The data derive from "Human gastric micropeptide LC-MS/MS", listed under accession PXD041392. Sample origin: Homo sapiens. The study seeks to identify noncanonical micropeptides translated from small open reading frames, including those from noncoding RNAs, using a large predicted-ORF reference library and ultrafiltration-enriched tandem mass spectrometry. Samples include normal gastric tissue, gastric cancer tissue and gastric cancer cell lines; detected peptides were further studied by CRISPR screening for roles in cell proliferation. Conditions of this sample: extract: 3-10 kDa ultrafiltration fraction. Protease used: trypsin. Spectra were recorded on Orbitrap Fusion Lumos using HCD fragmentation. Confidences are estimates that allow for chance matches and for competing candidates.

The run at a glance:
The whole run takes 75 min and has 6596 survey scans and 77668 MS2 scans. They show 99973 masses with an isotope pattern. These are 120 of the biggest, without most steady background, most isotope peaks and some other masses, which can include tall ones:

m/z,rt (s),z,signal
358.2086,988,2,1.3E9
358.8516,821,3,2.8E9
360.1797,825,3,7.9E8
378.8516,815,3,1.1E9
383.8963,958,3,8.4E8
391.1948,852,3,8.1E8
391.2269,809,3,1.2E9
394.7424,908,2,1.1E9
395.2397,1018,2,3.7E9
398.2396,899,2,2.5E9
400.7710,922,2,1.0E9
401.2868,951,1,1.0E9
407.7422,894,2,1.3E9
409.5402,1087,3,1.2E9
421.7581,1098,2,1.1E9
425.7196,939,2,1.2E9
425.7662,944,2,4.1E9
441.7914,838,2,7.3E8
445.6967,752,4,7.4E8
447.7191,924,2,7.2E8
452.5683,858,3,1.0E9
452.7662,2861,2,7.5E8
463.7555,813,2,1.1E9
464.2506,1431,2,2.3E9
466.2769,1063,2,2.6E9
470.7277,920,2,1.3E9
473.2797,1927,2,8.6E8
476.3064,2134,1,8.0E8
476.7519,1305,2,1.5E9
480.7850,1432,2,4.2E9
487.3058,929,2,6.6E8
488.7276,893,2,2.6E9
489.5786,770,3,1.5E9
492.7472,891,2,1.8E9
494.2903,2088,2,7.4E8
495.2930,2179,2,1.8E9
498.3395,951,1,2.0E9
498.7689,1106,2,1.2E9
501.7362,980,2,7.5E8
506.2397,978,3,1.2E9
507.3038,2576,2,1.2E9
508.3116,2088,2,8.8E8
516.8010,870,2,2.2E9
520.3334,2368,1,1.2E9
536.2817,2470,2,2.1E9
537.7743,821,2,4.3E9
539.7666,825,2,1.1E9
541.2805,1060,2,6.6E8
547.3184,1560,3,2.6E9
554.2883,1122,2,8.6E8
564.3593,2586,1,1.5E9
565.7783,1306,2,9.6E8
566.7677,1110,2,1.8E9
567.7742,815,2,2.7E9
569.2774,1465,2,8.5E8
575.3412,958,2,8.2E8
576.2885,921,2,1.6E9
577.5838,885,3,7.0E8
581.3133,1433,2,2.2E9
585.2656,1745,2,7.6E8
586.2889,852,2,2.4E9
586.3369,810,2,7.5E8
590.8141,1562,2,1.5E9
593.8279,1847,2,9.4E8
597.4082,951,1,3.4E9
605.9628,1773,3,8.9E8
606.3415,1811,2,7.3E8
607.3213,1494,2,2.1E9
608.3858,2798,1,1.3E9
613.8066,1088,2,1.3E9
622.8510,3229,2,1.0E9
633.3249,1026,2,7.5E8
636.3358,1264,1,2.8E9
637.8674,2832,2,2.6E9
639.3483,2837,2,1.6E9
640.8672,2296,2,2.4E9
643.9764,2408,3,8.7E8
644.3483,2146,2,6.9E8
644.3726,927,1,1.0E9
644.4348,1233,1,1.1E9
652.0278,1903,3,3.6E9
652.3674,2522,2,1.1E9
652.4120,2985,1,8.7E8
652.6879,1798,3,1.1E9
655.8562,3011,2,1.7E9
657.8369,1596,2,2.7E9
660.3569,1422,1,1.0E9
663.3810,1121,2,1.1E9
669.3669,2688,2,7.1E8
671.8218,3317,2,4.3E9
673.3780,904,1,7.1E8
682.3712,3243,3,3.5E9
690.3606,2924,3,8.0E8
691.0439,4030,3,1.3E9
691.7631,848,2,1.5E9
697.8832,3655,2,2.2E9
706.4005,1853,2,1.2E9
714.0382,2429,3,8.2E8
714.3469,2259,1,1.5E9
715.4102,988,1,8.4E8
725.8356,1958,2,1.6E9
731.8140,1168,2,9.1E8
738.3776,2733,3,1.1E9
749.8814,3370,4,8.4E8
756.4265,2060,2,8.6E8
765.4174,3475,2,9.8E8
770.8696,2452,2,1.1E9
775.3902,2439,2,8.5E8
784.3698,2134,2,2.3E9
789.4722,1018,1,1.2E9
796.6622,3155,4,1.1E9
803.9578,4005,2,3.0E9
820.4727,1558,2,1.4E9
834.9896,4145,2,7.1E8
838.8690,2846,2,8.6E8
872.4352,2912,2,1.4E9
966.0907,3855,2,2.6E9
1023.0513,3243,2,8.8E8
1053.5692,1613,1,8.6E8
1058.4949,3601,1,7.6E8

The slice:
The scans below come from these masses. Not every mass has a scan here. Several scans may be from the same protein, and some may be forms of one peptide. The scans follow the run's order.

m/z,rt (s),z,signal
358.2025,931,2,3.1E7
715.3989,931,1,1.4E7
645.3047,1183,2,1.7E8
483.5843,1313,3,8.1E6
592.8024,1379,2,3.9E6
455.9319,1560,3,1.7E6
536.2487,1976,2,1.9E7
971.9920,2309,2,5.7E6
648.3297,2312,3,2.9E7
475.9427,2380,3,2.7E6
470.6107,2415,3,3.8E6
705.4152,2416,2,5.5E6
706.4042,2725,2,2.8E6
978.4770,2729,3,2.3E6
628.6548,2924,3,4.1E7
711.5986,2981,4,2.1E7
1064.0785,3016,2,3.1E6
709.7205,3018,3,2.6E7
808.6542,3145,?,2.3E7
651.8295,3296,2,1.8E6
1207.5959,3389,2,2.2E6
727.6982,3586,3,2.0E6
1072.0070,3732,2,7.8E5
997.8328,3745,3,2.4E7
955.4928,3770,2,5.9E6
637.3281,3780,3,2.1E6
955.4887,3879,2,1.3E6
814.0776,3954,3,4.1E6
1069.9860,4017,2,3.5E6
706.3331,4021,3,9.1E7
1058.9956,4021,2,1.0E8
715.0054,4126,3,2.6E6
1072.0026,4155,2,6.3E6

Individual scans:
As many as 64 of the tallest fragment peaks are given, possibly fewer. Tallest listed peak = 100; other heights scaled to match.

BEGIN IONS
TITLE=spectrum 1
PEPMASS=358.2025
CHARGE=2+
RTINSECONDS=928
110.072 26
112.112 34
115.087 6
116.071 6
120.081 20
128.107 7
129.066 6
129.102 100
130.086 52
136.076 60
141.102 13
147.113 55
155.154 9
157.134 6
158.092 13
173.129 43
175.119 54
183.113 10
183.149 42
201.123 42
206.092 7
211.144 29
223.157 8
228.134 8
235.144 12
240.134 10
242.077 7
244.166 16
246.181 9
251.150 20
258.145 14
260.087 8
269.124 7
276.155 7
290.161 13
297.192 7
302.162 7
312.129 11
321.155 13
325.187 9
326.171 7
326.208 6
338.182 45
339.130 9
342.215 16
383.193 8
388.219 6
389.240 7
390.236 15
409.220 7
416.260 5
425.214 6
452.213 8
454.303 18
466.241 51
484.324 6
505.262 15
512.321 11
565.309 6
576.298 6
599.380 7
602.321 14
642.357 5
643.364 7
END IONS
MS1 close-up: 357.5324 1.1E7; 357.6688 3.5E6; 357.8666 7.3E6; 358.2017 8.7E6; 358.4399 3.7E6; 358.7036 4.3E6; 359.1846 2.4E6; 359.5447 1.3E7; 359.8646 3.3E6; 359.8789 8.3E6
Peak annotations:
y1+: 147.113
y2+: 246.181
y4+: 390.236
y5+: 505.262
y6+: 576.298
b2+: 211.144
b3+: 326.171
b4+: 383.193
y1-H2O+: 129.102
y1-NH3+: 130.086
b5-H2O+: 452.213
a1+: 112.112
a2+: 183.149
DGS-H2O internal: 242.077
DGS internal: 260.087
Proposed peptide: [Delta:H(2)C(2)]-IADGSVK
Estimated probability: 85%
Alternatives: another sequence or form (15%)
From: Aldo-keto reductase family 1 member C3 (AKR1C3, P42330) (or a close relative)

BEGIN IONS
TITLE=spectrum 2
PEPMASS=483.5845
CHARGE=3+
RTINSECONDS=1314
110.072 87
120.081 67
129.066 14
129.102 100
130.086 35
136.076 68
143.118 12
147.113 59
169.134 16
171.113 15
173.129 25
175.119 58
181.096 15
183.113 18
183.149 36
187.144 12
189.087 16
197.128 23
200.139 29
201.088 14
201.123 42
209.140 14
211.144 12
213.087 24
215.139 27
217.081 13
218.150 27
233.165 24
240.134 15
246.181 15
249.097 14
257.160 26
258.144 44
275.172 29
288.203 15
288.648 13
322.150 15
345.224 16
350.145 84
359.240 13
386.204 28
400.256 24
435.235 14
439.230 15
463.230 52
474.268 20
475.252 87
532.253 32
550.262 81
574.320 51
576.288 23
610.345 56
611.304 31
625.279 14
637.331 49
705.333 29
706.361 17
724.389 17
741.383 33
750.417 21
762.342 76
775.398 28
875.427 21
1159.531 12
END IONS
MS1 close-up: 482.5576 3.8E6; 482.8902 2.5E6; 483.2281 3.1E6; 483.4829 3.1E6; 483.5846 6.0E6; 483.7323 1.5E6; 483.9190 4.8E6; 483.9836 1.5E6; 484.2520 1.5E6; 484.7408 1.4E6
Peak annotations:
y1+: 147.113
y4+: 475.252
y5+: 574.320
y11++: 611.304
b8+: 875.427
y1-H2O+: 129.102
y1-NH3+: 130.086
y2-H2O+: 258.144
y3-H2O+: 386.204
a2+: 200.139
Proposed peptide: QVLKGM[Oxidation]SDVAQEK
Estimated probability: 80%
Alternatives: QVLKGM[Oxidation]SDVAEQK (5%)
From: Protein flightless-1 homolog (FLII, Q13045), if the peptide is right

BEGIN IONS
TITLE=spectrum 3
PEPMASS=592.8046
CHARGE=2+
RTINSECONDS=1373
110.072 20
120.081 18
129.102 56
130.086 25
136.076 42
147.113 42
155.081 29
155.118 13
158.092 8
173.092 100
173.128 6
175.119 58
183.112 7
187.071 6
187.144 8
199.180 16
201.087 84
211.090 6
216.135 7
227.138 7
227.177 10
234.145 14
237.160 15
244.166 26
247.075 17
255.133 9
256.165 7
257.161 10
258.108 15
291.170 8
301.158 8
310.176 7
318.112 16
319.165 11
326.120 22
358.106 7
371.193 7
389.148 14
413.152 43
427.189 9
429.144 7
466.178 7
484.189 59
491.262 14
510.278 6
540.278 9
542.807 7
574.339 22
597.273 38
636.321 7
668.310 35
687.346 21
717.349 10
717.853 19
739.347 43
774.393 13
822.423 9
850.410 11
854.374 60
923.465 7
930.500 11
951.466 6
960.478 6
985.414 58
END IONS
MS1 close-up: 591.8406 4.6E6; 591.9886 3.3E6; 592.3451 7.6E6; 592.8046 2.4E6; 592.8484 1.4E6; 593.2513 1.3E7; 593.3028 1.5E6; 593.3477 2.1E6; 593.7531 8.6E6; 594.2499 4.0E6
Peak annotations:
y1+: 147.113
y2+: 234.145
b3+: 427.189
b4+: 540.278
b5+: 687.346
b6+: 850.410
b7+: 951.466
y1-H2O+: 129.102
y1-NH3+: 130.086
y2-H2O+: 216.135
y6-NH3++: 371.193
a7+: 923.465
imm F: 120.081
imm Y: 136.076
Proposed peptide: [Delta:H(2)C(2)]-REDIFYTSK
Estimated probability: 30%
Alternatives: another sequence or form (70%)
From: Aldo-keto reductase family 1 member C3 (AKR1C3, P42330) (or a close relative), if the peptide is right

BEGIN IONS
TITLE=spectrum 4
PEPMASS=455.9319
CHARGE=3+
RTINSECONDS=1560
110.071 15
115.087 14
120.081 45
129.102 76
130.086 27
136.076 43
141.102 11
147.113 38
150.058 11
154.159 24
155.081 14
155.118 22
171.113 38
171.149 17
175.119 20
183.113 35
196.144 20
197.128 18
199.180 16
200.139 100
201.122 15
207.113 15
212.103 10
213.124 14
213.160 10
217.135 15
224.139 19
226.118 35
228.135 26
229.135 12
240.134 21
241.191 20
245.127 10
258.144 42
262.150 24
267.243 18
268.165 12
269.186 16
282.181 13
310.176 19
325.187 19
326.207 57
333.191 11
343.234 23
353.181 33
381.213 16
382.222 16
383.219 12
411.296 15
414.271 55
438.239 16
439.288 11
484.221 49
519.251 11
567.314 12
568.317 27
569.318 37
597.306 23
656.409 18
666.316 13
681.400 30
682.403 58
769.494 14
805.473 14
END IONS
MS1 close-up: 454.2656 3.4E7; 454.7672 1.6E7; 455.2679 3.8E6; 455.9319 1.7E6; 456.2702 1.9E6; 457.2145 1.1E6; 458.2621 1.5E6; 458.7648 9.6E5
Peak annotations:
y1+: 147.113
y4+: 414.271
y6+: 656.409
y7+: 769.494
b3+: 353.181
b4+: 484.221
b5+: 597.306
y1-H2O+: 129.102
y1-NH3+: 130.086
b2-H2O+: 224.139
a3+: 325.187
Proposed peptide: QLE[Dehydrated]MILNKPGLK
Estimated probability: 65%
Alternatives: another sequence or form (35%)
From: Aldo-keto reductase family 1 member C3 (AKR1C3, P42330) (or a close relative), if the peptide is right

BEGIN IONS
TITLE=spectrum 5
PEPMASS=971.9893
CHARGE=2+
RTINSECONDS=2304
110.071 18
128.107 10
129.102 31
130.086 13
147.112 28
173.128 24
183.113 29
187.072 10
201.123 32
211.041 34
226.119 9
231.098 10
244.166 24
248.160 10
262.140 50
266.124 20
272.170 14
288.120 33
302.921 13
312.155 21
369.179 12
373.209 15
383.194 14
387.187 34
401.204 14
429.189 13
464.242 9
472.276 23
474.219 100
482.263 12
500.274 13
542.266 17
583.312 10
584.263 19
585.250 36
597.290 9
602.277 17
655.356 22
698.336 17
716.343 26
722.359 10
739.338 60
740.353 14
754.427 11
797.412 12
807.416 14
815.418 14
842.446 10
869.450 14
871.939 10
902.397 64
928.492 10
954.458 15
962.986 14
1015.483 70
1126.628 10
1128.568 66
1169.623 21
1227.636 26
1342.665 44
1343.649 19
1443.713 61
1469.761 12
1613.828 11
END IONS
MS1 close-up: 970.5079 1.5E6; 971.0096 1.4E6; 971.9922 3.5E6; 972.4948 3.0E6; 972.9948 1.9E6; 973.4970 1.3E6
Peak annotations:
y1+: 147.112
y2+: 262.140
y4+: 474.219
y5+: 602.277
y6+: 739.338
y7+: 902.397
y8+: 1015.483
y9+: 1128.568
y10+: 1227.636
y11+: 1342.665
y12+: 1443.713
y12++: 722.359
y14+: 1613.828
y14++: 807.416
y15++: 871.939
b2+: 201.123
b4+: 387.187
b5+: 500.274
b7+: 716.343
b8+: 815.418
b9+: 928.492
b13+: 1469.761
y1-H2O+: 129.102
y1-NH3+: 130.086
y5-H2O+: 584.263
y5-NH3+: 585.250
b2-H2O+: 183.113
b3-H2O+: 312.155
b4-H2O+: 369.179
b5-H2O+: 482.263
b6-H2O+: 583.312
b7-H2O+: 698.336
b8-H2O+: 797.412
a2+: 173.128
a5+: 472.276
precursor-H2O++: 962.986
EG internal: 187.072
QP internal: 226.119
TE internal: 231.098
HQ internal: 266.124
TEG internal: 288.120
TEGL internal: 401.204
YHQ internal: 429.189
imm H: 110.071
Proposed peptide: VTEGLTDVILYHQPDDK
Estimated probability: 99%
Alternatives: n/a
From: Heterogeneous nuclear ribonucleoprotein Q (SYNCRIP, O60506)

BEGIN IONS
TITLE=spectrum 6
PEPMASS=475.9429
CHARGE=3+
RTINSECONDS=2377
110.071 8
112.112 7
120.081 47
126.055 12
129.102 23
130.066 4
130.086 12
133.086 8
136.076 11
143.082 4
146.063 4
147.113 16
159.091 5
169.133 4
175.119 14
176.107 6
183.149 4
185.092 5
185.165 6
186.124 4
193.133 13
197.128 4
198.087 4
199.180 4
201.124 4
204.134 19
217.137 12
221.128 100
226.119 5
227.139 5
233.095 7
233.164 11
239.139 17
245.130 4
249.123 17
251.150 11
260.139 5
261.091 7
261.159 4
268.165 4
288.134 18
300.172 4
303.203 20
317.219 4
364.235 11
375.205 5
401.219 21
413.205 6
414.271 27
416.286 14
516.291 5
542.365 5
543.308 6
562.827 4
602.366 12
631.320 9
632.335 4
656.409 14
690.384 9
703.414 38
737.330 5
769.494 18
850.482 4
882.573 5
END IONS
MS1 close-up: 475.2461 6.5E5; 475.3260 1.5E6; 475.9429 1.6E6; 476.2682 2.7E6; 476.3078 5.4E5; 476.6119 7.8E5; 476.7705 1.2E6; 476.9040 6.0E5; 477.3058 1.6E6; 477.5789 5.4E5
Peak annotations:
y1+: 147.113
y3+: 317.219
y4+: 414.271
y5+: 542.365
y6+: 656.409
y7+: 769.494
y8+: 882.573
b3+: 413.205
y1-H2O+: 129.102
y1-NH3+: 130.086
y10-H2O++: 562.827
a1+: 143.082
Proposed peptide: [Acetyl]-QLEMILNKPGLK
Estimated probability: 85%
Alternatives: another sequence or form (15%)
From: Aldo-keto reductase family 1 member C3 (AKR1C3, P42330) (or a close relative)

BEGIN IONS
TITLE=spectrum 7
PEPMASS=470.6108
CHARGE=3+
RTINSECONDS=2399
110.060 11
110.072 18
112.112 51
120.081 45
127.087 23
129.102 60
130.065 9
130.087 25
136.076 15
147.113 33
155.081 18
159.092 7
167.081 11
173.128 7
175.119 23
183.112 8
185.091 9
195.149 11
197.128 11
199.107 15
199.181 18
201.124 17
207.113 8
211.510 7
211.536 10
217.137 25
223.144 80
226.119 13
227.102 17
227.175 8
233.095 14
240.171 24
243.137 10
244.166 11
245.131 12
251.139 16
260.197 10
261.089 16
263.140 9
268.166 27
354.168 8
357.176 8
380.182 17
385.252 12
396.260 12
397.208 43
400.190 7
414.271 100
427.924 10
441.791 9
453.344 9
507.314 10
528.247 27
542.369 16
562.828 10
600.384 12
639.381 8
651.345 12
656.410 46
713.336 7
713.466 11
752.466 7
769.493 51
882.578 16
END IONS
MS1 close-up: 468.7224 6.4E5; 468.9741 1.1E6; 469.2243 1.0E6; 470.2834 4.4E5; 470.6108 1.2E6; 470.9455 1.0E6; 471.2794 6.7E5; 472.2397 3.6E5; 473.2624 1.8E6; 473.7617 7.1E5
Relative to scan 6, this peptide measures about 16.00 Da lighter. Shared peaks include scan 6's y1+, y4+, y5+, y6+, y7+ and y8+. Moved by the same mass: that scan's b3+ to 397.208.
Peak annotations:
y1+: 147.113
y2+: 260.197
y4+: 414.271
y5+: 542.369
y6+: 656.410
y7+: 769.493
y7++: 385.252
y8+: 882.578
y8++: 441.791
y9++: 507.314
b1+: 155.081
b2+: 268.166
b3+: 397.208
b4+: 528.247
y1-H2O+: 129.102
y1-NH3+: 130.087
y4-H2O+: 396.260
y6-NH3+: 639.381
y7-NH3+: 752.466
y10-H2O++: 562.828
b2-NH3+: 251.139
b3-NH3+: 380.182
a1+: 127.087
a2+: 240.171
IL-CO internal: 199.181
MI-CO internal: 217.137
IL internal: 227.175
EM-CO internal: 233.095
MI internal: 245.131
EM internal: 261.089
Proposed peptide: [Delta:H(2)C(2)]-QLEMILNKPGLK
Estimated probability: 90%
Alternatives: n/a
From: Aldo-keto reductase family 1 member C3 (AKR1C3, P42330) (or a close relative)

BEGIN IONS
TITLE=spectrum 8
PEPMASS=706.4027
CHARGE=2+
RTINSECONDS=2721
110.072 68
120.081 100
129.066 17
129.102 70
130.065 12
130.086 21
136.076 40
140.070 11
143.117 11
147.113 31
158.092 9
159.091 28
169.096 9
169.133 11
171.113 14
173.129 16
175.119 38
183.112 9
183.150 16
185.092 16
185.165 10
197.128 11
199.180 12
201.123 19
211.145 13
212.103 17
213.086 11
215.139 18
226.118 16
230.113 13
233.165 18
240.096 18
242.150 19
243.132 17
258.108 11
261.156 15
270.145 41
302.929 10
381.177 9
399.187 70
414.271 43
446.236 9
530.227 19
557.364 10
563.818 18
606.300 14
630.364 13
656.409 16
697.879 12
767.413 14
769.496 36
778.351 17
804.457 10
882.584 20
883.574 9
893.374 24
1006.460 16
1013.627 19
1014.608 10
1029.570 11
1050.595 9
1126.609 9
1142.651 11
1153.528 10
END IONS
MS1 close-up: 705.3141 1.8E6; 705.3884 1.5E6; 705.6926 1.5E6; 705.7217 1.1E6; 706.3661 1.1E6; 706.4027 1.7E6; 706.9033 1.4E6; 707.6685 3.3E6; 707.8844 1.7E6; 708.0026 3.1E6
Relative to scan 7, this peptide measures about 1.98 Da heavier. Recurring here: scan 7's y1+, y4+, y6+, y7+ and y8+. Shifted by that mass: that scan's b2+ to 270.145, b3+ to 399.187, b4+ to 530.227.
Peak annotations:
y1+: 147.113
y4+: 414.271
y6+: 656.409
y7+: 769.496
y8+: 882.584
y9+: 1013.627
y10+: 1142.651
b2+: 270.145
b3+: 399.187
b4+: 530.227
y1-H2O+: 129.102
y1-NH3+: 130.086
b3-H2O+: 381.177
a1+: 129.066
a2+: 242.150
Proposed peptide: [Formyl]-QLEMILNKPGLK
Estimated probability: 90%
Alternatives: n/a
From: Aldo-keto reductase family 1 member C3 (AKR1C3, P42330) (or a close relative)

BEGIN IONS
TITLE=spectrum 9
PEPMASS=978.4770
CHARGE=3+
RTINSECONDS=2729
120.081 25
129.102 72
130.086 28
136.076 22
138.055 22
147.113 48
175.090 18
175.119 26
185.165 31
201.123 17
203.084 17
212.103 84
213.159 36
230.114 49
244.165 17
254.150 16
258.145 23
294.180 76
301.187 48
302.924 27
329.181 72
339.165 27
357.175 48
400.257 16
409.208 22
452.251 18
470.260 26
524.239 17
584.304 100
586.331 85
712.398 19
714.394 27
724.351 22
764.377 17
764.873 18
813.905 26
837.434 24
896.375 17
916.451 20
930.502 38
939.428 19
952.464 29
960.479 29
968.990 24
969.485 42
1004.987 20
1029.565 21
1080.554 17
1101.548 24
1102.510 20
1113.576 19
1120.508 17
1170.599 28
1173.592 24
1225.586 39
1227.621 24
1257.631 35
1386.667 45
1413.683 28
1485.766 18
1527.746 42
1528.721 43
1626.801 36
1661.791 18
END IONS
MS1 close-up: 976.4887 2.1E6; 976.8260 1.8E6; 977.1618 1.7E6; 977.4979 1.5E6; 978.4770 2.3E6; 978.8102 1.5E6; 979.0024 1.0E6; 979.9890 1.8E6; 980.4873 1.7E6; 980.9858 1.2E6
Peak annotations:
y1+: 147.113
y5+: 584.304
y6+: 712.398
y8+: 930.502
y9+: 1029.565
b2+: 203.084
y1-H2O+: 129.102
y1-NH3+: 130.086
y2-NH3+: 258.145
y22-H2O++: 1227.621
a2+: 175.090
imm F: 120.081
Proposed peptide: AMEEMNGKDLEGENIEIVFAKPPDQK selected as M+1
Estimated probability: 30%
Alternatives: AMEEMN[Deamidated]GKDLEGENIEIVFAKPPDQK (25%); AMEEMNGKDLEGEN[Deamidated]IEIVFAKPPDQK (5%); another sequence or form (40%)
From: Heterogeneous nuclear ribonucleoprotein Q (SYNCRIP, O60506), if the peptide is right

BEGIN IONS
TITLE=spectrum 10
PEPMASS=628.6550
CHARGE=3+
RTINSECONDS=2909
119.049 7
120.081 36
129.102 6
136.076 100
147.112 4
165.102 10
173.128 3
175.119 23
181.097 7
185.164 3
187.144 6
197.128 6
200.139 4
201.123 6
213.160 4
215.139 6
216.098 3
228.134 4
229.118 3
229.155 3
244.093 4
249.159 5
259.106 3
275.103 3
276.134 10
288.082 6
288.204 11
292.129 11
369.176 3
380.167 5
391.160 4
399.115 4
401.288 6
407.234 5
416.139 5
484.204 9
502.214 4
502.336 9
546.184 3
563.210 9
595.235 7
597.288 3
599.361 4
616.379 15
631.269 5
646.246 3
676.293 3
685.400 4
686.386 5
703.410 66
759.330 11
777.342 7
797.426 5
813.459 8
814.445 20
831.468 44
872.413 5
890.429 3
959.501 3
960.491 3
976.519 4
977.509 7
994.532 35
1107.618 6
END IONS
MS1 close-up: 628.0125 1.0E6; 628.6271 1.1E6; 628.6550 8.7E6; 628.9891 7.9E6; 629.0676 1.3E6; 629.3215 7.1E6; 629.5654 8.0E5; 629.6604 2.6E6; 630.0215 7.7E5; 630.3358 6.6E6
Peak annotations:
y1+: 175.119
y2+: 288.204
y3+: 401.288
y4+: 502.336
y5+: 616.379
y6+: 703.410
y7+: 831.468
y8+: 994.532
y9+: 1107.618
b2+: 276.134
b3+: 391.160
b5+: 563.210
b6+: 676.293
b7+: 777.342
b8+: 890.429
y6-H2O+: 685.400
y6-NH3+: 686.386
y7-H2O+: 813.459
y7-NH3+: 814.445
y7-H2O++: 407.234
y8-H2O+: 976.519
y8-NH3+: 977.509
b2-NH3+: 259.106
b5-NH3+: 546.184
b7-H2O+: 759.330
b8-H2O+: 872.413
LT-CO internal: 187.144
LT-H2O internal: 197.128
DL-CO internal: 201.123
LT internal: 215.139
QS internal: 216.098
DL internal: 229.118
QD internal: 244.093
DGD internal: 288.082
YQ internal: 292.129
QDGD internal: 416.139
imm F: 120.081
imm Y: 136.076
Proposed peptide: FQDGDLTLYQSNTILR
Estimated probability: 99%
Alternatives: n/a
From: Glutathione S-transferase P (GSTP1, P09211)

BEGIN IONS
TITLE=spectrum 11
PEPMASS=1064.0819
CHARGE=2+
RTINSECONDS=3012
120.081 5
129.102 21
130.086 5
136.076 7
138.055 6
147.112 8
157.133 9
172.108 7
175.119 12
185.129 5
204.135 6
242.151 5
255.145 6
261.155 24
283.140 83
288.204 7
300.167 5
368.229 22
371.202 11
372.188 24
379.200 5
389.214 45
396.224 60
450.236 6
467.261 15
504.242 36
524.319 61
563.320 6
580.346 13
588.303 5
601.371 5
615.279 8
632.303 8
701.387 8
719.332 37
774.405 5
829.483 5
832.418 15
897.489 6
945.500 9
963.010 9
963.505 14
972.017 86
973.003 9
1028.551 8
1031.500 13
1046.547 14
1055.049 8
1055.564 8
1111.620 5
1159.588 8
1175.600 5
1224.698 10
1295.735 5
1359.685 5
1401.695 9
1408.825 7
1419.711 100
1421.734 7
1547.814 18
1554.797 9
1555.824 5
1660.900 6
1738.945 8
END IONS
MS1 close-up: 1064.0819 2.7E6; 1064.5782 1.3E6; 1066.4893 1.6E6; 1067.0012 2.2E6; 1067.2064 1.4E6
Peak annotations:
y1+: 147.112
y2+: 204.135
y3+: 261.155
y4+: 389.214
y5+: 504.242
y6+: 632.303
y7+: 719.332
y8+: 832.418
y9+: 945.500
y10+: 1046.547
y11+: 1175.600
y11++: 588.303
y13+: 1419.711
y14+: 1547.814
y14++: 774.405
y15+: 1660.900
y18++: 972.017
y19++: 1028.551
b2+: 185.129
b5+: 467.261
b6+: 580.346
b12+: 1295.735
b13+: 1408.825
b16+: 1738.945
y1-H2O+: 129.102
y1-NH3+: 130.086
y4-H2O+: 371.202
y4-NH3+: 372.188
y6-NH3+: 615.279
y13-H2O+: 1401.695
y18-H2O++: 963.010
y18-NH3++: 963.505
b5-NH3+: 450.236
b6-NH3+: 563.320
a2+: 157.133
precursor-NH3++: 1055.564
QL internal: 242.151
PGQ internal: 283.140
LPGQ internal: 396.224
PGQLK internal: 524.319
PFETLL internal: 701.387
imm F: 120.081
Proposed peptide: ALPGQLKPFETLLSQN[Deamidated]QGGK
Estimated probability: 99%
Alternatives: n/a
From: Glutathione S-transferase P (GSTP1, P09211)

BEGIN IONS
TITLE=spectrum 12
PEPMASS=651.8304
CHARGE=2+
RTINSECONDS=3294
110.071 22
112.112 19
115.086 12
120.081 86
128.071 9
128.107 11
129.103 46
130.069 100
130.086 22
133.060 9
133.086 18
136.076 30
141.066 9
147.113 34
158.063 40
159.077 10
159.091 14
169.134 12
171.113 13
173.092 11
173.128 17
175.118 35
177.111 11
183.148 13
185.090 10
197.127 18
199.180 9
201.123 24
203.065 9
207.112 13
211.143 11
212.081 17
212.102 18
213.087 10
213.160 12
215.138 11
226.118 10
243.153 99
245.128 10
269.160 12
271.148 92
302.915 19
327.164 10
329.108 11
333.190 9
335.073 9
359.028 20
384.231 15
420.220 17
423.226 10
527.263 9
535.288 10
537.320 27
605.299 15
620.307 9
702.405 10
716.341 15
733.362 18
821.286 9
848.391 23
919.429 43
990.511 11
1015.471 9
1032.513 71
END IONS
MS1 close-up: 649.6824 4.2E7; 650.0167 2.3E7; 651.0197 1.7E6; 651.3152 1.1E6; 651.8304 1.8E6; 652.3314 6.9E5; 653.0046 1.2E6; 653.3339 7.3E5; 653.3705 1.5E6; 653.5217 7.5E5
Peak annotations:
y1+: 147.113
y2+: 333.190
y3+: 420.220
y5+: 605.299
y6+: 733.362
y7+: 848.391
y8+: 919.429
y9+: 1032.513
b1+: 158.063
b2+: 271.148
b3+: 384.231
y1-H2O+: 129.103
y1-NH3+: 130.086
y6-NH3+: 716.341
a1+: 130.069
a2+: 243.153
imm W: 159.091
Proposed peptide: [Delta:H(2)C(2)]-MLLADQGQSWK
Estimated probability: 90%
Alternatives: n/a
From: Glutathione S-transferase P (GSTP1, P09211)

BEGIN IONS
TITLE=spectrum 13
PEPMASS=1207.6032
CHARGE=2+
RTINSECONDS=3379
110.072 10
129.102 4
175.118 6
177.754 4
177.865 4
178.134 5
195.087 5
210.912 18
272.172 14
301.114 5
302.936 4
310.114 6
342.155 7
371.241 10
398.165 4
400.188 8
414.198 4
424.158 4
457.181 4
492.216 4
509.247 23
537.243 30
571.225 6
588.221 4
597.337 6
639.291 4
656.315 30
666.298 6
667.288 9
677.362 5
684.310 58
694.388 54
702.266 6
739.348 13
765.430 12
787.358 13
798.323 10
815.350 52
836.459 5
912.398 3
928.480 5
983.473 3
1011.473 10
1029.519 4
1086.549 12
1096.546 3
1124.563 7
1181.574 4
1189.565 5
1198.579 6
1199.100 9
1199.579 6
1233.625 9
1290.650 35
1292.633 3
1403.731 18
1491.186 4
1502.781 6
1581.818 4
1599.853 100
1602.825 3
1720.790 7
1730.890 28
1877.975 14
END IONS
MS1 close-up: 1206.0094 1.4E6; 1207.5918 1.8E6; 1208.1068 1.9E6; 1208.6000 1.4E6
Peak annotations:
y1+: 175.118
y2+: 272.172
y3+: 371.241
y5+: 597.337
y6+: 694.388
y7+: 765.430
y8+: 928.480
y10+: 1086.549
y11+: 1233.625
y12+: 1290.650
y13+: 1403.731
y14+: 1502.781
y15+: 1599.853
y16+: 1730.890
y17+: 1877.975
b4+: 400.188
b5+: 537.243
b6+: 684.310
b7+: 815.350
b8+: 912.398
b9+: 1011.473
b10+: 1124.563
b11+: 1181.574
y6-NH3+: 677.362
b6-H2O+: 666.298
b6-NH3+: 667.288
b7-NH3+: 798.323
b12-NH3++: 656.315
a5+: 509.247
a7+: 787.358
a9+: 983.473
precursor-NH3++: 1199.100
GH internal: 195.087
DGH internal: 310.114
GHF internal: 342.155
NDGH internal: 424.158
DGHF internal: 457.181
imm H: 110.072
Proposed peptide: LNDGHFMPVLGFGTYAPPEVPR
Estimated probability: 99%
Alternatives: n/a
From: Aldo-keto reductase family 1 member C3 (AKR1C3, P42330) (or a close relative)

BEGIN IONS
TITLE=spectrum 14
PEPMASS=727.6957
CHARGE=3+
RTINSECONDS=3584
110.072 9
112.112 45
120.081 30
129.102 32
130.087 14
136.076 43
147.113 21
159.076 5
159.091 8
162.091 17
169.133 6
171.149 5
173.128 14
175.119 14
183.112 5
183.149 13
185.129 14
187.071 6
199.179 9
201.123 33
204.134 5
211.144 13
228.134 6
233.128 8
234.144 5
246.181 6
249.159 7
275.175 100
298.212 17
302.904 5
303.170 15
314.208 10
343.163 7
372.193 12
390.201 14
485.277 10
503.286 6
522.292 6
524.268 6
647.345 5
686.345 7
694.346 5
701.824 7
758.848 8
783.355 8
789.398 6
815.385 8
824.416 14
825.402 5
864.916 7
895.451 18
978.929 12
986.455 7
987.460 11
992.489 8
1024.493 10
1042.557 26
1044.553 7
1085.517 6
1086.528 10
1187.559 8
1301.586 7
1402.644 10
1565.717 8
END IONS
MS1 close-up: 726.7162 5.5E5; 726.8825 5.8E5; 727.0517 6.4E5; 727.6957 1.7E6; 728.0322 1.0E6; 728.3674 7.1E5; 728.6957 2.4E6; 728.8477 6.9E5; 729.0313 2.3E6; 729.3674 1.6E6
Peak annotations:
y1+: 147.113
y2+: 246.181
y4+: 524.268
y7+: 824.416
y8+: 895.451
y9+: 1024.493
y10+: 1187.559
y11+: 1301.586
y12+: 1402.644
y12++: 701.824
y13+: 1565.717
y13++: 783.355
b2+: 303.170
b3+: 390.201
b4+: 503.286
y1-H2O+: 129.102
y1-NH3+: 130.087
b3-H2O+: 372.193
b4-H2O+: 485.277
a1+: 162.091
a2+: 275.175
IS-CO internal: 173.128
IS-H2O internal: 183.112
IS internal: 201.123
ISL internal: 314.208
imm Y: 136.076
Proposed peptide: [Delta:H(2)C(2)]-YISLIYTNYEAGKDDYVK
Estimated probability: 85%
Alternatives: another sequence or form (15%)
From: Glutathione S-transferase P (GSTP1, P09211)

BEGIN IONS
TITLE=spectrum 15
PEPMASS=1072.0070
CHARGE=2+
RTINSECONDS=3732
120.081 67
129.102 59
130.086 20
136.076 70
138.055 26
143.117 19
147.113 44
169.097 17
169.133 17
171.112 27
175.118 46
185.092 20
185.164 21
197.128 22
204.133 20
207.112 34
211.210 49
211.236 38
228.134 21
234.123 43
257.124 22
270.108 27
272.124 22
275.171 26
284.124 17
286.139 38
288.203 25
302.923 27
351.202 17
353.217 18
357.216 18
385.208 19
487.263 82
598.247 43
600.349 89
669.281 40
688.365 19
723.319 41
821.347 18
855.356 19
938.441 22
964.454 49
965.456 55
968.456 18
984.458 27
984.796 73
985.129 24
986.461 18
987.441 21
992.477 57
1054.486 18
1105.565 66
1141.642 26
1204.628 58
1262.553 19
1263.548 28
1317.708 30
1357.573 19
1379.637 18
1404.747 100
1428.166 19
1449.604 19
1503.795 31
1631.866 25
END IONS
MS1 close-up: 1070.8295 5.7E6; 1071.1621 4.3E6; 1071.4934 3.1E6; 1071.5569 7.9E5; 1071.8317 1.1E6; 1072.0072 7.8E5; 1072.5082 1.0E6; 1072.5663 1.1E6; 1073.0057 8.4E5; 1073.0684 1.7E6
Peak annotations:
y1+: 175.118
y2+: 288.203
y6+: 688.365
y11+: 1262.553
b2+: 270.108
b5+: 598.247
b6+: 669.281
y18-H2O++: 992.477
y11+ M+1: 1263.548
Proposed peptide: [Delta:H(2)C(2)]-DQQEAALVDMVNDGVEDLR
Estimated probability: 40%
Alternatives: another sequence or form (60%)
From: Glutathione S-transferase P (GSTP1, P09211), if the peptide is right

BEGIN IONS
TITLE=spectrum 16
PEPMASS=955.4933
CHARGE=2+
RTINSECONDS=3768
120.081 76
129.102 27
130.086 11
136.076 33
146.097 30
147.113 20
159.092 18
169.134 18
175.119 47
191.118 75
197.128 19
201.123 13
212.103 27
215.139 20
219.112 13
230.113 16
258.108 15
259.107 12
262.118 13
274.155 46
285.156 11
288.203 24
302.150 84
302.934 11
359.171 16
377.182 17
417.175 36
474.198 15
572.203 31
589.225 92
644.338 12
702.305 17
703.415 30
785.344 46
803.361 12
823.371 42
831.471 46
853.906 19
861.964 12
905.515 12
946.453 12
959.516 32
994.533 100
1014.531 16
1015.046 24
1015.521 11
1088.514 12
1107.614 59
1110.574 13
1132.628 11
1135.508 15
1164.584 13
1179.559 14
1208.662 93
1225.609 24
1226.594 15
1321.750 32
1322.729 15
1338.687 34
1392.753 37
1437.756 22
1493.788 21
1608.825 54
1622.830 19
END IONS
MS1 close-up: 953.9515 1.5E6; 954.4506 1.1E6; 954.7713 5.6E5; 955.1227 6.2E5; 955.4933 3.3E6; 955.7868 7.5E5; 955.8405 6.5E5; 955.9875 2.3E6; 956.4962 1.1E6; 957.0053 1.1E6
Against scan 10, this peptide measures about 26.03 Da heavier. Shared peaks include scan 10's y1+, y2+, y6+, y7+, y8+ and y9+. Moved by the same mass: scan 10's b5+ to 589.225, b7+ to 803.361.
Peak annotations:
y1+: 175.119
y2+: 288.203
y6+: 703.415
y7+: 831.471
y8+: 994.533
y9+: 1107.614
y10+: 1208.662
y11+: 1321.750
y13+: 1493.788
y14+: 1608.825
b2+: 302.150
b3+: 417.175
b4+: 474.198
b5+: 589.225
b6+: 702.305
b7+: 803.361
b5-NH3+: 572.203
b7-H2O+: 785.344
a1+: 146.097
a2+: 274.155
LT-H2O internal: 197.128
LT internal: 215.139
imm F: 120.081
imm Y: 136.076
Proposed peptide: [Delta:H(2)C(2)]-FQDGDLTLYQSNTILR
Estimated probability: 85%
Alternatives: another sequence or form (15%)
From: Glutathione S-transferase P (GSTP1, P09211)

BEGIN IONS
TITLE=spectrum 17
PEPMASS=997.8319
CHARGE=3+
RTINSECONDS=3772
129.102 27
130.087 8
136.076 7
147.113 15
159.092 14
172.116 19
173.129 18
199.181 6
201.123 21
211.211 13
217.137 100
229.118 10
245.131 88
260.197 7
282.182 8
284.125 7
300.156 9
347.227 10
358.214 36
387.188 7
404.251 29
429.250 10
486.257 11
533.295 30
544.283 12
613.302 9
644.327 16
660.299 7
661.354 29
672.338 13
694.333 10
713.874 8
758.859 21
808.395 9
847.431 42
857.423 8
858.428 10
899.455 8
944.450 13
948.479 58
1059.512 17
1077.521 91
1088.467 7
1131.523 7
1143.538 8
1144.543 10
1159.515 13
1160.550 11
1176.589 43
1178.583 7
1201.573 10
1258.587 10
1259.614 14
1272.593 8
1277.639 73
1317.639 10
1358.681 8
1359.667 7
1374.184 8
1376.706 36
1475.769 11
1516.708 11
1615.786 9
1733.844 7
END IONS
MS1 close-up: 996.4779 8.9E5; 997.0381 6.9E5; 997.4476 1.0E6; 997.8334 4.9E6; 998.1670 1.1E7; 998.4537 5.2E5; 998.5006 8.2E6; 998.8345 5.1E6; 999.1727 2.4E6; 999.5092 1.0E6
Peak annotations:
y1+: 147.113
y2+: 260.197
y3+: 347.227
y4+: 404.251
y5+: 533.295
y6+: 661.354
y7+: 847.431
y8+: 948.479
y9+: 1077.521
y10+: 1176.589
y11+: 1277.639
y12+: 1376.706
y13+: 1475.769
y15+: 1733.844
y23++: 1317.639
y24++: 1374.184
b2+: 245.131
b3+: 358.214
b4+: 429.250
b5+: 544.283
b6+: 672.338
b8+: 857.423
b9+: 944.450
b12++: 694.333
b13+: 1516.708
b13++: 758.859
b14+: 1615.786
b14++: 808.395
y1-H2O+: 129.102
y1-NH3+: 130.087
y6-NH3+: 644.327
y9-H2O+: 1059.512
y11-H2O+: 1259.614
y12-NH3+: 1359.667
y15-H2O++: 858.428
b16-H2O++: 899.455
a2+: 217.137
VT-CO internal: 173.129
VT internal: 201.123
EV internal: 229.118
LAD internal: 300.156
KEE internal: 387.188
KEEV internal: 486.257
imm W: 159.092
Proposed peptide: MLLADQGQSWKEEVVTVETWQEGSLK
Estimated probability: 99%
Alternatives: n/a
From: Glutathione S-transferase P (GSTP1, P09211)

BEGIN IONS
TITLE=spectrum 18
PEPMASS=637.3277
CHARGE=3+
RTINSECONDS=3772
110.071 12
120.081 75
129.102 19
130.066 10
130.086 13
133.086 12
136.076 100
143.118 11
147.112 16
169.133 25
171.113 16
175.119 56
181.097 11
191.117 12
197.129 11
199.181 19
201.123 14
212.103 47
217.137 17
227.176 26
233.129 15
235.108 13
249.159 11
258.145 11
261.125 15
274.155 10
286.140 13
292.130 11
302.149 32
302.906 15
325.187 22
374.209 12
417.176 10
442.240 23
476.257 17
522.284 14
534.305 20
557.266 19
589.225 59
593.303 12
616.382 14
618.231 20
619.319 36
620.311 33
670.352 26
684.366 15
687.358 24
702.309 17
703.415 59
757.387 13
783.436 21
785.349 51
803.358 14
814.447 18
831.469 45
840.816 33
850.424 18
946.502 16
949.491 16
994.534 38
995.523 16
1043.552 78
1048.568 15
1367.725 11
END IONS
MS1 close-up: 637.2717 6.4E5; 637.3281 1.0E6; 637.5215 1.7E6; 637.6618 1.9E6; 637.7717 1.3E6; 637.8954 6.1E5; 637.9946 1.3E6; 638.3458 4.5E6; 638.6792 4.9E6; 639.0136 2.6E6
Same neutral mass as scan 16, in a different charge state and at about the same time. The peaks in common include scan 16's b3+, b5+, b6+, b7+, y1+, y6+, y7+ and y8+.
Peak annotations:
y1+: 175.119
y5+: 616.382
y6+: 703.415
y7+: 831.469
y8+: 994.534
b2+: 302.149
b3+: 417.176
b5+: 589.225
b6+: 702.309
b7+: 803.358
y7-NH3+: 814.447
b7-H2O+: 785.349
a2+: 274.155
GDL internal: 286.140
imm F: 120.081
imm Y: 136.076
Proposed peptide: [Delta:H(2)C(2)]-FQDGDLTLYQSNTILR
Estimated probability: 85%
Alternatives: another sequence or form (15%)
From: Glutathione S-transferase P (GSTP1, P09211)

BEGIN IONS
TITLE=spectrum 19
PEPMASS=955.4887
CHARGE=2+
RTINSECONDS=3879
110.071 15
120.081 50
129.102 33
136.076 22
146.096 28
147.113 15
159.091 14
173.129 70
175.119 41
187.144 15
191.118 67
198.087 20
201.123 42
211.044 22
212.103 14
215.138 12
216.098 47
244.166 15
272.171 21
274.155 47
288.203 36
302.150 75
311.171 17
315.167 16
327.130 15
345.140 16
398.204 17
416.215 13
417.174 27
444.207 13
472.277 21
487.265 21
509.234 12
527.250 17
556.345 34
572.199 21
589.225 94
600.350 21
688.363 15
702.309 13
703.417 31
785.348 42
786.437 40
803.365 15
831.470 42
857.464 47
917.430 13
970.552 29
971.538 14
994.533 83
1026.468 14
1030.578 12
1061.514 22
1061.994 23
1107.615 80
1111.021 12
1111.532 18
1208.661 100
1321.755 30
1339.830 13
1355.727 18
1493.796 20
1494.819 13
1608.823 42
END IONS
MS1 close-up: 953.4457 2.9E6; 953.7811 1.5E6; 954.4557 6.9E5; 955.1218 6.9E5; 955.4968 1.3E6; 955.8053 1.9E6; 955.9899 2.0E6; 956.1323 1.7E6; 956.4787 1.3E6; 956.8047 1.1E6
The same neutral mass as scan 18, at another charge, but 2 min later. Shared peaks include scan 18's b3+, b5+, b6+, b7+, y1+, y6+, y7+ and y8+.
Peak annotations:
y1+: 175.119
y2+: 288.203
y6+: 703.417
y7+: 831.470
y8+: 994.533
y9+: 1107.615
y10+: 1208.661
y11+: 1321.755
y13+: 1493.796
y14+: 1608.823
b2+: 302.150
b3+: 417.174
b5+: 589.225
b6+: 702.309
b7+: 803.365
b5-NH3+: 572.199
b7-H2O+: 785.348
a1+: 146.096
a2+: 274.155
LT-CO internal: 187.144
QS-H2O internal: 198.087
LT internal: 215.138
QS internal: 216.098
SNTI internal: 416.215
imm F: 120.081
imm Y: 136.076
Proposed peptide: [Delta:H(2)C(2)]-FQDGDLTLYQSNTILR
Estimated probability: 80%
Alternatives: another sequence or form (20%)
From: Glutathione S-transferase P (GSTP1, P09211), if the peptide is right

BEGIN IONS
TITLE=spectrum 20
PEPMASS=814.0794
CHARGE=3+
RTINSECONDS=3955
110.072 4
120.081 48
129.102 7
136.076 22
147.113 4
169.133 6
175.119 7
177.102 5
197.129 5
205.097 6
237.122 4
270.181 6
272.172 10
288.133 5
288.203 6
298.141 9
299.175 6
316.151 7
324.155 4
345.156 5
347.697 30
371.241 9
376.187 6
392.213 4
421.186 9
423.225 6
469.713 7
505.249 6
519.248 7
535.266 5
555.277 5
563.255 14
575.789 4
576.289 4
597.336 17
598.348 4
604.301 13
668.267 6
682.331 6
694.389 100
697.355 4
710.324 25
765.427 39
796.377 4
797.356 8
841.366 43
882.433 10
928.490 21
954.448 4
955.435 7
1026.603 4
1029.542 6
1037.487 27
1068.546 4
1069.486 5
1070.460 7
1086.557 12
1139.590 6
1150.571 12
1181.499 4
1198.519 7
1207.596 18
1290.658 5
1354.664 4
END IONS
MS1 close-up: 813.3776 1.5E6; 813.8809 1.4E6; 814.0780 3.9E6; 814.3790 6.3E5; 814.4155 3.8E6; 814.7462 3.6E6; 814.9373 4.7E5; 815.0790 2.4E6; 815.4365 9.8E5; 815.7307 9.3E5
Against scan 13, the neutral mass is about 26.02 Da heavier. Recurring here: scan 13's y2+, y3+, y5+, y6+, y7+, y8+, y10+ and y12+. Shifted by that mass: scan 13's b5+ to 563.255, b6+ to 710.324, b7+ to 841.366, b9+ to 1037.487, b10+ to 1150.571.
Peak annotations:
y1+: 175.119
y2+: 272.172
y3+: 371.241
y5+: 597.336
y5++: 299.175
y6+: 694.389
y6++: 347.697
y7+: 765.427
y8+: 928.490
y9+: 1029.542
y10+: 1086.557
y12+: 1290.658
b5+: 563.255
b6+: 710.324
b7+: 841.366
b7++: 421.186
b8++: 469.713
b9+: 1037.487
b9++: 519.248
b10+: 1150.571
b10++: 575.789
b11+: 1207.596
b11++: 604.301
b12+: 1354.664
y10-H2O+: 1068.546
y10-NH3++: 535.266
b2-NH3+: 237.122
a6+: 682.331
PV-CO internal: 169.133
GF-CO internal: 177.102
PV internal: 197.129
GF internal: 205.097
VLG internal: 270.181
PPE internal: 324.155
PPEV internal: 423.225
imm H: 110.072
imm F: 120.081
imm Y: 136.076
b10++ M+1: 576.289
Proposed peptide: [Delta:H(2)C(2)]-LNDGHFMPVLGFGTYAPPEVPR
Estimated probability: 75%
Alternatives: another sequence or form (25%)
From: Aldo-keto reductase family 1 member C3 (AKR1C3, P42330) (or a close relative), if the peptide is right

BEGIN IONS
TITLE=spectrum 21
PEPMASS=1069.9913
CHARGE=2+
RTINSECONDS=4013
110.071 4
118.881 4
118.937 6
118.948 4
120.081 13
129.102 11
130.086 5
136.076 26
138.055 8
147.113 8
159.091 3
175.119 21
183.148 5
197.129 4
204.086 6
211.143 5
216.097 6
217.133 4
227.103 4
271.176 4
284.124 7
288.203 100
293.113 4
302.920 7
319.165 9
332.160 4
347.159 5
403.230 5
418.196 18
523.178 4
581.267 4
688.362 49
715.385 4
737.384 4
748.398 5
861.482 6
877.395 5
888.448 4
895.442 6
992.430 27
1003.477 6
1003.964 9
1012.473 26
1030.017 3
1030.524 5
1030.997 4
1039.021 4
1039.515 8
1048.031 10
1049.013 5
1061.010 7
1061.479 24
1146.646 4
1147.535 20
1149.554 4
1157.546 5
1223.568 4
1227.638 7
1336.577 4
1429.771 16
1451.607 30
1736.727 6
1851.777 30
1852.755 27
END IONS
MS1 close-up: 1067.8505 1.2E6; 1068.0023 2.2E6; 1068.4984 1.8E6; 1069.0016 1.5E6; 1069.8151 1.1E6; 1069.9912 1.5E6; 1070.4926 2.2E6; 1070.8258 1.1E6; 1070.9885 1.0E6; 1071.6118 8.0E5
Peak annotations:
y1+: 175.119
y2+: 288.203
y3+: 403.230
y6+: 688.362
y10+: 1147.535
y18++: 1012.473
b4+: 523.178
b8+: 877.395
b9+: 992.430
b12+: 1336.577
b13+: 1451.607
b16+: 1736.727
b17+: 1851.777
y2-NH3+: 271.176
y18-NH3++: 1003.964
a2+: 216.097
precursor-NH3++: 1061.479
Proposed peptide: DQQEAALVDMVNDGVEDLR and a sodium ion in place of a proton (+21.982 Da), position not fixed by the fragments
Estimated probability: 90%
Alternatives: n/a
From: Glutathione S-transferase P (GSTP1, P09211)

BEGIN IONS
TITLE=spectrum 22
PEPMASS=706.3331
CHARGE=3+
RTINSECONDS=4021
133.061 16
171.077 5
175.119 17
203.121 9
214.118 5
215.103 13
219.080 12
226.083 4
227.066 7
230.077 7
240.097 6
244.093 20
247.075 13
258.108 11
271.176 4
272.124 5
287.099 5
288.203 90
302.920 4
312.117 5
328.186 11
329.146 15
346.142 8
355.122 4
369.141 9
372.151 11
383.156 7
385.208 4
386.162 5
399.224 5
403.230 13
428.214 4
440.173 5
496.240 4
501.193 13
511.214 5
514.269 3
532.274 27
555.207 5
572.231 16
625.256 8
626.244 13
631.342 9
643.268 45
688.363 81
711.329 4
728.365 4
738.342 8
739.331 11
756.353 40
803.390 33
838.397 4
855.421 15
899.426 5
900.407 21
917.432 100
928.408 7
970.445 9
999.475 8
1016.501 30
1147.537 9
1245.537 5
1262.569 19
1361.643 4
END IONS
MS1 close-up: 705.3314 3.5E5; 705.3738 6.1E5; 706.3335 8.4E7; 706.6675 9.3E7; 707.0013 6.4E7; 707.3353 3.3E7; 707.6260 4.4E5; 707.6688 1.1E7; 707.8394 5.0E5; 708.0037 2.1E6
Compared with scan 21, the neutral mass is about 21.99 Da lighter. Shared peaks include that scan's y1+, y2+, y3+, y6+ and y10+. Shifted by that mass: that scan's b4+ to 501.193, b8+ to 855.421, b9+ to 970.445.
Peak annotations:
y1+: 175.119
y2+: 288.203
y3+: 403.230
y4+: 532.274
y5+: 631.342
y6+: 688.363
y7+: 803.390
y8+: 917.432
y9+: 1016.501
y10+: 1147.537
y11+: 1262.569
y12+: 1361.643
b2+: 244.093
b3+: 372.151
b4+: 501.193
b5+: 572.231
b6+: 643.268
b7+: 756.353
b8+: 855.421
b9+: 970.445
y2-NH3+: 271.176
y8-H2O+: 899.426
y8-NH3+: 900.407
y9-NH3+: 999.475
y11-NH3+: 1245.537
b2-H2O+: 226.083
b2-NH3+: 227.066
b3-NH3+: 355.122
b5-NH3+: 555.207
b6-H2O+: 625.256
b6-NH3+: 626.244
b7-H2O+: 738.342
b7-NH3+: 739.331
b8-NH3+: 838.397
VN internal: 214.118
VD internal: 215.103
DM-CO internal: 219.080
ND internal: 230.077
QE-H2O internal: 240.097
DM internal: 247.075
QE internal: 258.108
EAA internal: 272.124
NDG internal: 287.099
LVD internal: 328.186
QEA internal: 329.146
VDM internal: 346.142
EAAL internal: 385.208
ALVD internal: 399.224
Proposed peptide: DQQEAALVDMVNDGVEDLR
Estimated probability: 99%
Alternatives: n/a
From: Glutathione S-transferase P (GSTP1, P09211)

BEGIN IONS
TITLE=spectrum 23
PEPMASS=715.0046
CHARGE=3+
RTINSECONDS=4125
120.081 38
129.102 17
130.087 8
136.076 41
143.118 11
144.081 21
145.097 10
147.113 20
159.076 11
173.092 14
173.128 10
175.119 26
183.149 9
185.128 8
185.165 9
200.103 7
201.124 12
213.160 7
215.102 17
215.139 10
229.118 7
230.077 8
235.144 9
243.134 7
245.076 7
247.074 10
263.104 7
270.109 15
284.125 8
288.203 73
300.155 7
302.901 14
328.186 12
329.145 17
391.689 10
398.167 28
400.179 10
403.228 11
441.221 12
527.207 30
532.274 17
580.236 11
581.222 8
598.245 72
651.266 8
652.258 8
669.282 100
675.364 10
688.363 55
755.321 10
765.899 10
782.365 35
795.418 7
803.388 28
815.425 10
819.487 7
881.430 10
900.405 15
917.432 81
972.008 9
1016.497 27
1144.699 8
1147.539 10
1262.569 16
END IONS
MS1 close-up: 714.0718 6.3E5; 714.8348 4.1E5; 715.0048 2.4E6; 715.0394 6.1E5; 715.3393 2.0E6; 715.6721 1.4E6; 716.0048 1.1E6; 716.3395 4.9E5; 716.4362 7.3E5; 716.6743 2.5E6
Compared with scan 22, the neutral mass is about 26.01 Da heavier. Recurring here: that scan's y3+, y4+, y6+, y7+, y8+, y9+, y10+ and y11+. Moved by the same mass: that scan's b2+ to 270.109, b3+ to 398.167, b4+ to 527.207, b5+ to 598.245, b6+ to 669.282.
Peak annotations:
y1+: 175.119
y2+: 288.203
y3+: 403.228
y4+: 532.274
y6+: 688.363
y7+: 803.388
y8+: 917.432
y9+: 1016.497
y10+: 1147.539
y11+: 1262.569
b2+: 270.109
b3+: 398.167
b4+: 527.207
b5+: 598.245
b6+: 669.282
b7+: 782.365
b8+: 881.430
y8-NH3+: 900.405
b5-H2O+: 580.236
b5-NH3+: 581.222
b6-H2O+: 651.266
b6-NH3+: 652.258
AL internal: 185.128
LV-CO internal: 185.165
VE-CO internal: 201.124
LV internal: 213.160
VD internal: 215.102
VE internal: 229.118
ND internal: 230.077
ED internal: 245.076
DM internal: 247.074
LVD internal: 328.186
QEA internal: 329.145
QEAA internal: 400.179
Proposed peptide: [Delta:H(2)C(2)]-DQQEAALVDMVNDGVEDLR
Estimated probability: 80%
Alternatives: another sequence or form (20%)
From: Glutathione S-transferase P (GSTP1, P09211), if the peptide is right

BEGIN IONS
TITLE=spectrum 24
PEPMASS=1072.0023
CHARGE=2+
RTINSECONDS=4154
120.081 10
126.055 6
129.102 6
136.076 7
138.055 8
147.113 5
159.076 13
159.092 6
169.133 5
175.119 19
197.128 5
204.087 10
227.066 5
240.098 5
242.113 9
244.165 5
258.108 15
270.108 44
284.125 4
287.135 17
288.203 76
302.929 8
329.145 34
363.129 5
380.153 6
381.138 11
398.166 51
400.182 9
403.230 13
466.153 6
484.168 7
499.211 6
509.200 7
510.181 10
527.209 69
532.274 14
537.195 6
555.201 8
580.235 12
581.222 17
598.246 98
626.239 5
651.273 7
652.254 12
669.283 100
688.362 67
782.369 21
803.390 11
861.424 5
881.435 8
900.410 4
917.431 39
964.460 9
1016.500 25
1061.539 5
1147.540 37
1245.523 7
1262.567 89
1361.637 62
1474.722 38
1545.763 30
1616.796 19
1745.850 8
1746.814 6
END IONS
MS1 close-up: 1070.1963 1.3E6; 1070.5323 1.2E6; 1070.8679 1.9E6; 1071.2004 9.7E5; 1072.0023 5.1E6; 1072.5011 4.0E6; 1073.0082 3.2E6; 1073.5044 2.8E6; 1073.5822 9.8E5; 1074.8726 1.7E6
Relative to scan 22, the neutral mass is about 26.01 Da heavier. Shared peaks include scan 22's y4+, y6+, y7+, y8+, y9+, y10+, y11+ and y12+. Moved by the same mass: scan 22's b2+ to 270.108, b3+ to 398.166, b4+ to 527.209, b5+ to 598.246, b6+ to 669.283.
Peak annotations:
y1+: 175.119
y2+: 288.203
y3+: 403.230
y4+: 532.274
y6+: 688.362
y7+: 803.390
y8+: 917.431
y9+: 1016.500
y10+: 1147.540
y11+: 1262.567
y12+: 1361.637
y13+: 1474.722
y14+: 1545.763
y15+: 1616.796
y16+: 1745.850
b2+: 270.108
b3+: 398.166
b4+: 527.209
b5+: 598.246
b6+: 669.283
b7+: 782.369
b8+: 881.435
y8-NH3+: 900.410
b3-H2O+: 380.153
b3-NH3+: 381.138
b4-H2O+: 509.200
b4-NH3+: 510.181
b5-H2O+: 580.235
b5-NH3+: 581.222
b6-H2O+: 651.273
b6-NH3+: 652.254
a2+: 242.113
a4+: 499.211
QE-H2O internal: 240.098
QE internal: 258.108
QEA internal: 329.145
QEAA internal: 400.182
Proposed peptide: [Delta:H(2)C(2)]-DQQEAALVDMVNDGVEDLR
Estimated probability: 55%
Alternatives: another sequence or form (45%)
From: Glutathione S-transferase P (GSTP1, P09211), if the peptide is right

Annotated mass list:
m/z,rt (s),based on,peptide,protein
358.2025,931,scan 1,[Delta:H(2)C(2)]-IADGSVK,AKR1C3 (or a close relative)
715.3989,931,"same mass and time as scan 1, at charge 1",[Delta:H(2)C(2)]-IADGSVK,AKR1C3 (or a close relative)
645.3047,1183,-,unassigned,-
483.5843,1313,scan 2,QVLKGM[Oxidation]SDVAQEK (uncertain),"FLII, if the peptide is right"
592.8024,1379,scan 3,[Delta:H(2)C(2)]-REDIFYTSK (only a guess),"AKR1C3 (or a close relative), if the peptide is right"
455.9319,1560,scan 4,QLE[Dehydrated]MILNKPGLK (uncertain),"AKR1C3 (or a close relative), if the peptide is right"
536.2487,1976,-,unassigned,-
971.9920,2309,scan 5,VTEGLTDVILYHQPDDK,SYNCRIP
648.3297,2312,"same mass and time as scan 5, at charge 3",VTEGLTDVILYHQPDDK,SYNCRIP
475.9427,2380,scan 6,[Acetyl]-QLEMILNKPGLK,AKR1C3 (or a close relative)
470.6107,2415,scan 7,[Delta:H(2)C(2)]-QLEMILNKPGLK,AKR1C3 (or a close relative)
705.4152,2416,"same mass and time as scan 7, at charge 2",[Delta:H(2)C(2)]-QLEMILNKPGLK,AKR1C3 (or a close relative)
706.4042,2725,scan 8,[Formyl]-QLEMILNKPGLK,AKR1C3 (or a close relative)
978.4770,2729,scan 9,AMEEMNGKDLEGENIEIVFAKPPDQK selected as M+1 (only a guess),"SYNCRIP, if the peptide is right"
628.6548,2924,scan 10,FQDGDLTLYQSNTILR,GSTP1
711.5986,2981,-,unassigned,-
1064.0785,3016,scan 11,ALPGQLKPFETLLSQN[Deamidated]QGGK,GSTP1
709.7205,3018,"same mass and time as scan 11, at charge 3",ALPGQLKPFETLLSQN[Deamidated]QGGK,GSTP1
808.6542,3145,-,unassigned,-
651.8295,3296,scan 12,[Delta:H(2)C(2)]-MLLADQGQSWK,GSTP1
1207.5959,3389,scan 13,LNDGHFMPVLGFGTYAPPEVPR,AKR1C3 (or a close relative)
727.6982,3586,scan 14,[Delta:H(2)C(2)]-YISLIYTNYEAGKDDYVK,GSTP1
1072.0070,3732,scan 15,[Delta:H(2)C(2)]-DQQEAALVDMVNDGVEDLR (only a guess),"GSTP1, if the peptide is right"
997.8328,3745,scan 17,MLLADQGQSWKEEVVTVETWQEGSLK,GSTP1
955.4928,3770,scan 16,[Delta:H(2)C(2)]-FQDGDLTLYQSNTILR,GSTP1
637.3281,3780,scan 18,[Delta:H(2)C(2)]-FQDGDLTLYQSNTILR,GSTP1
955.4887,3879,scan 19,[Delta:H(2)C(2)]-FQDGDLTLYQSNTILR (uncertain),"GSTP1, if the peptide is right"
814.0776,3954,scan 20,[Delta:H(2)C(2)]-LNDGHFMPVLGFGTYAPPEVPR (uncertain),"AKR1C3 (or a close relative), if the peptide is right"
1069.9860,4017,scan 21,DQQEAALVDMVNDGVEDLR with a sodium ion in place of a proton (+21.982 Da) (unlocalised),GSTP1
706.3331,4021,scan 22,DQQEAALVDMVNDGVEDLR,GSTP1
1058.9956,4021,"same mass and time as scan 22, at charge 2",DQQEAALVDMVNDGVEDLR,GSTP1
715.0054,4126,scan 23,[Delta:H(2)C(2)]-DQQEAALVDMVNDGVEDLR (uncertain),"GSTP1, if the peptide is right"
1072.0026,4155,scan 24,[Delta:H(2)C(2)]-DQQEAALVDMVNDGVEDLR (uncertain),"GSTP1, if the peptide is right"

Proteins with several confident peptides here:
- Scans 1, 6, 7, 8 and 13: 3 peptides of Aldo-keto reductase family 1 member C3 (AKR1C3, P42330). These scans cover residues 10-31, 69-75 and 172-183 of its 323 residues. Each could also come from a close relative. Scans 3, 4 and 20 may belong here too.
- Scans 10, 11, 12, 14, 16, 17, 18, 21 and 22: 6 peptides of Glutathione S-transferase P (GSTP1, P09211). These scans cover residues 20-45, 56-71, 83-101 and 104-141 of its 210 residues. Scans 15, 19, 23 and 24 may belong here too.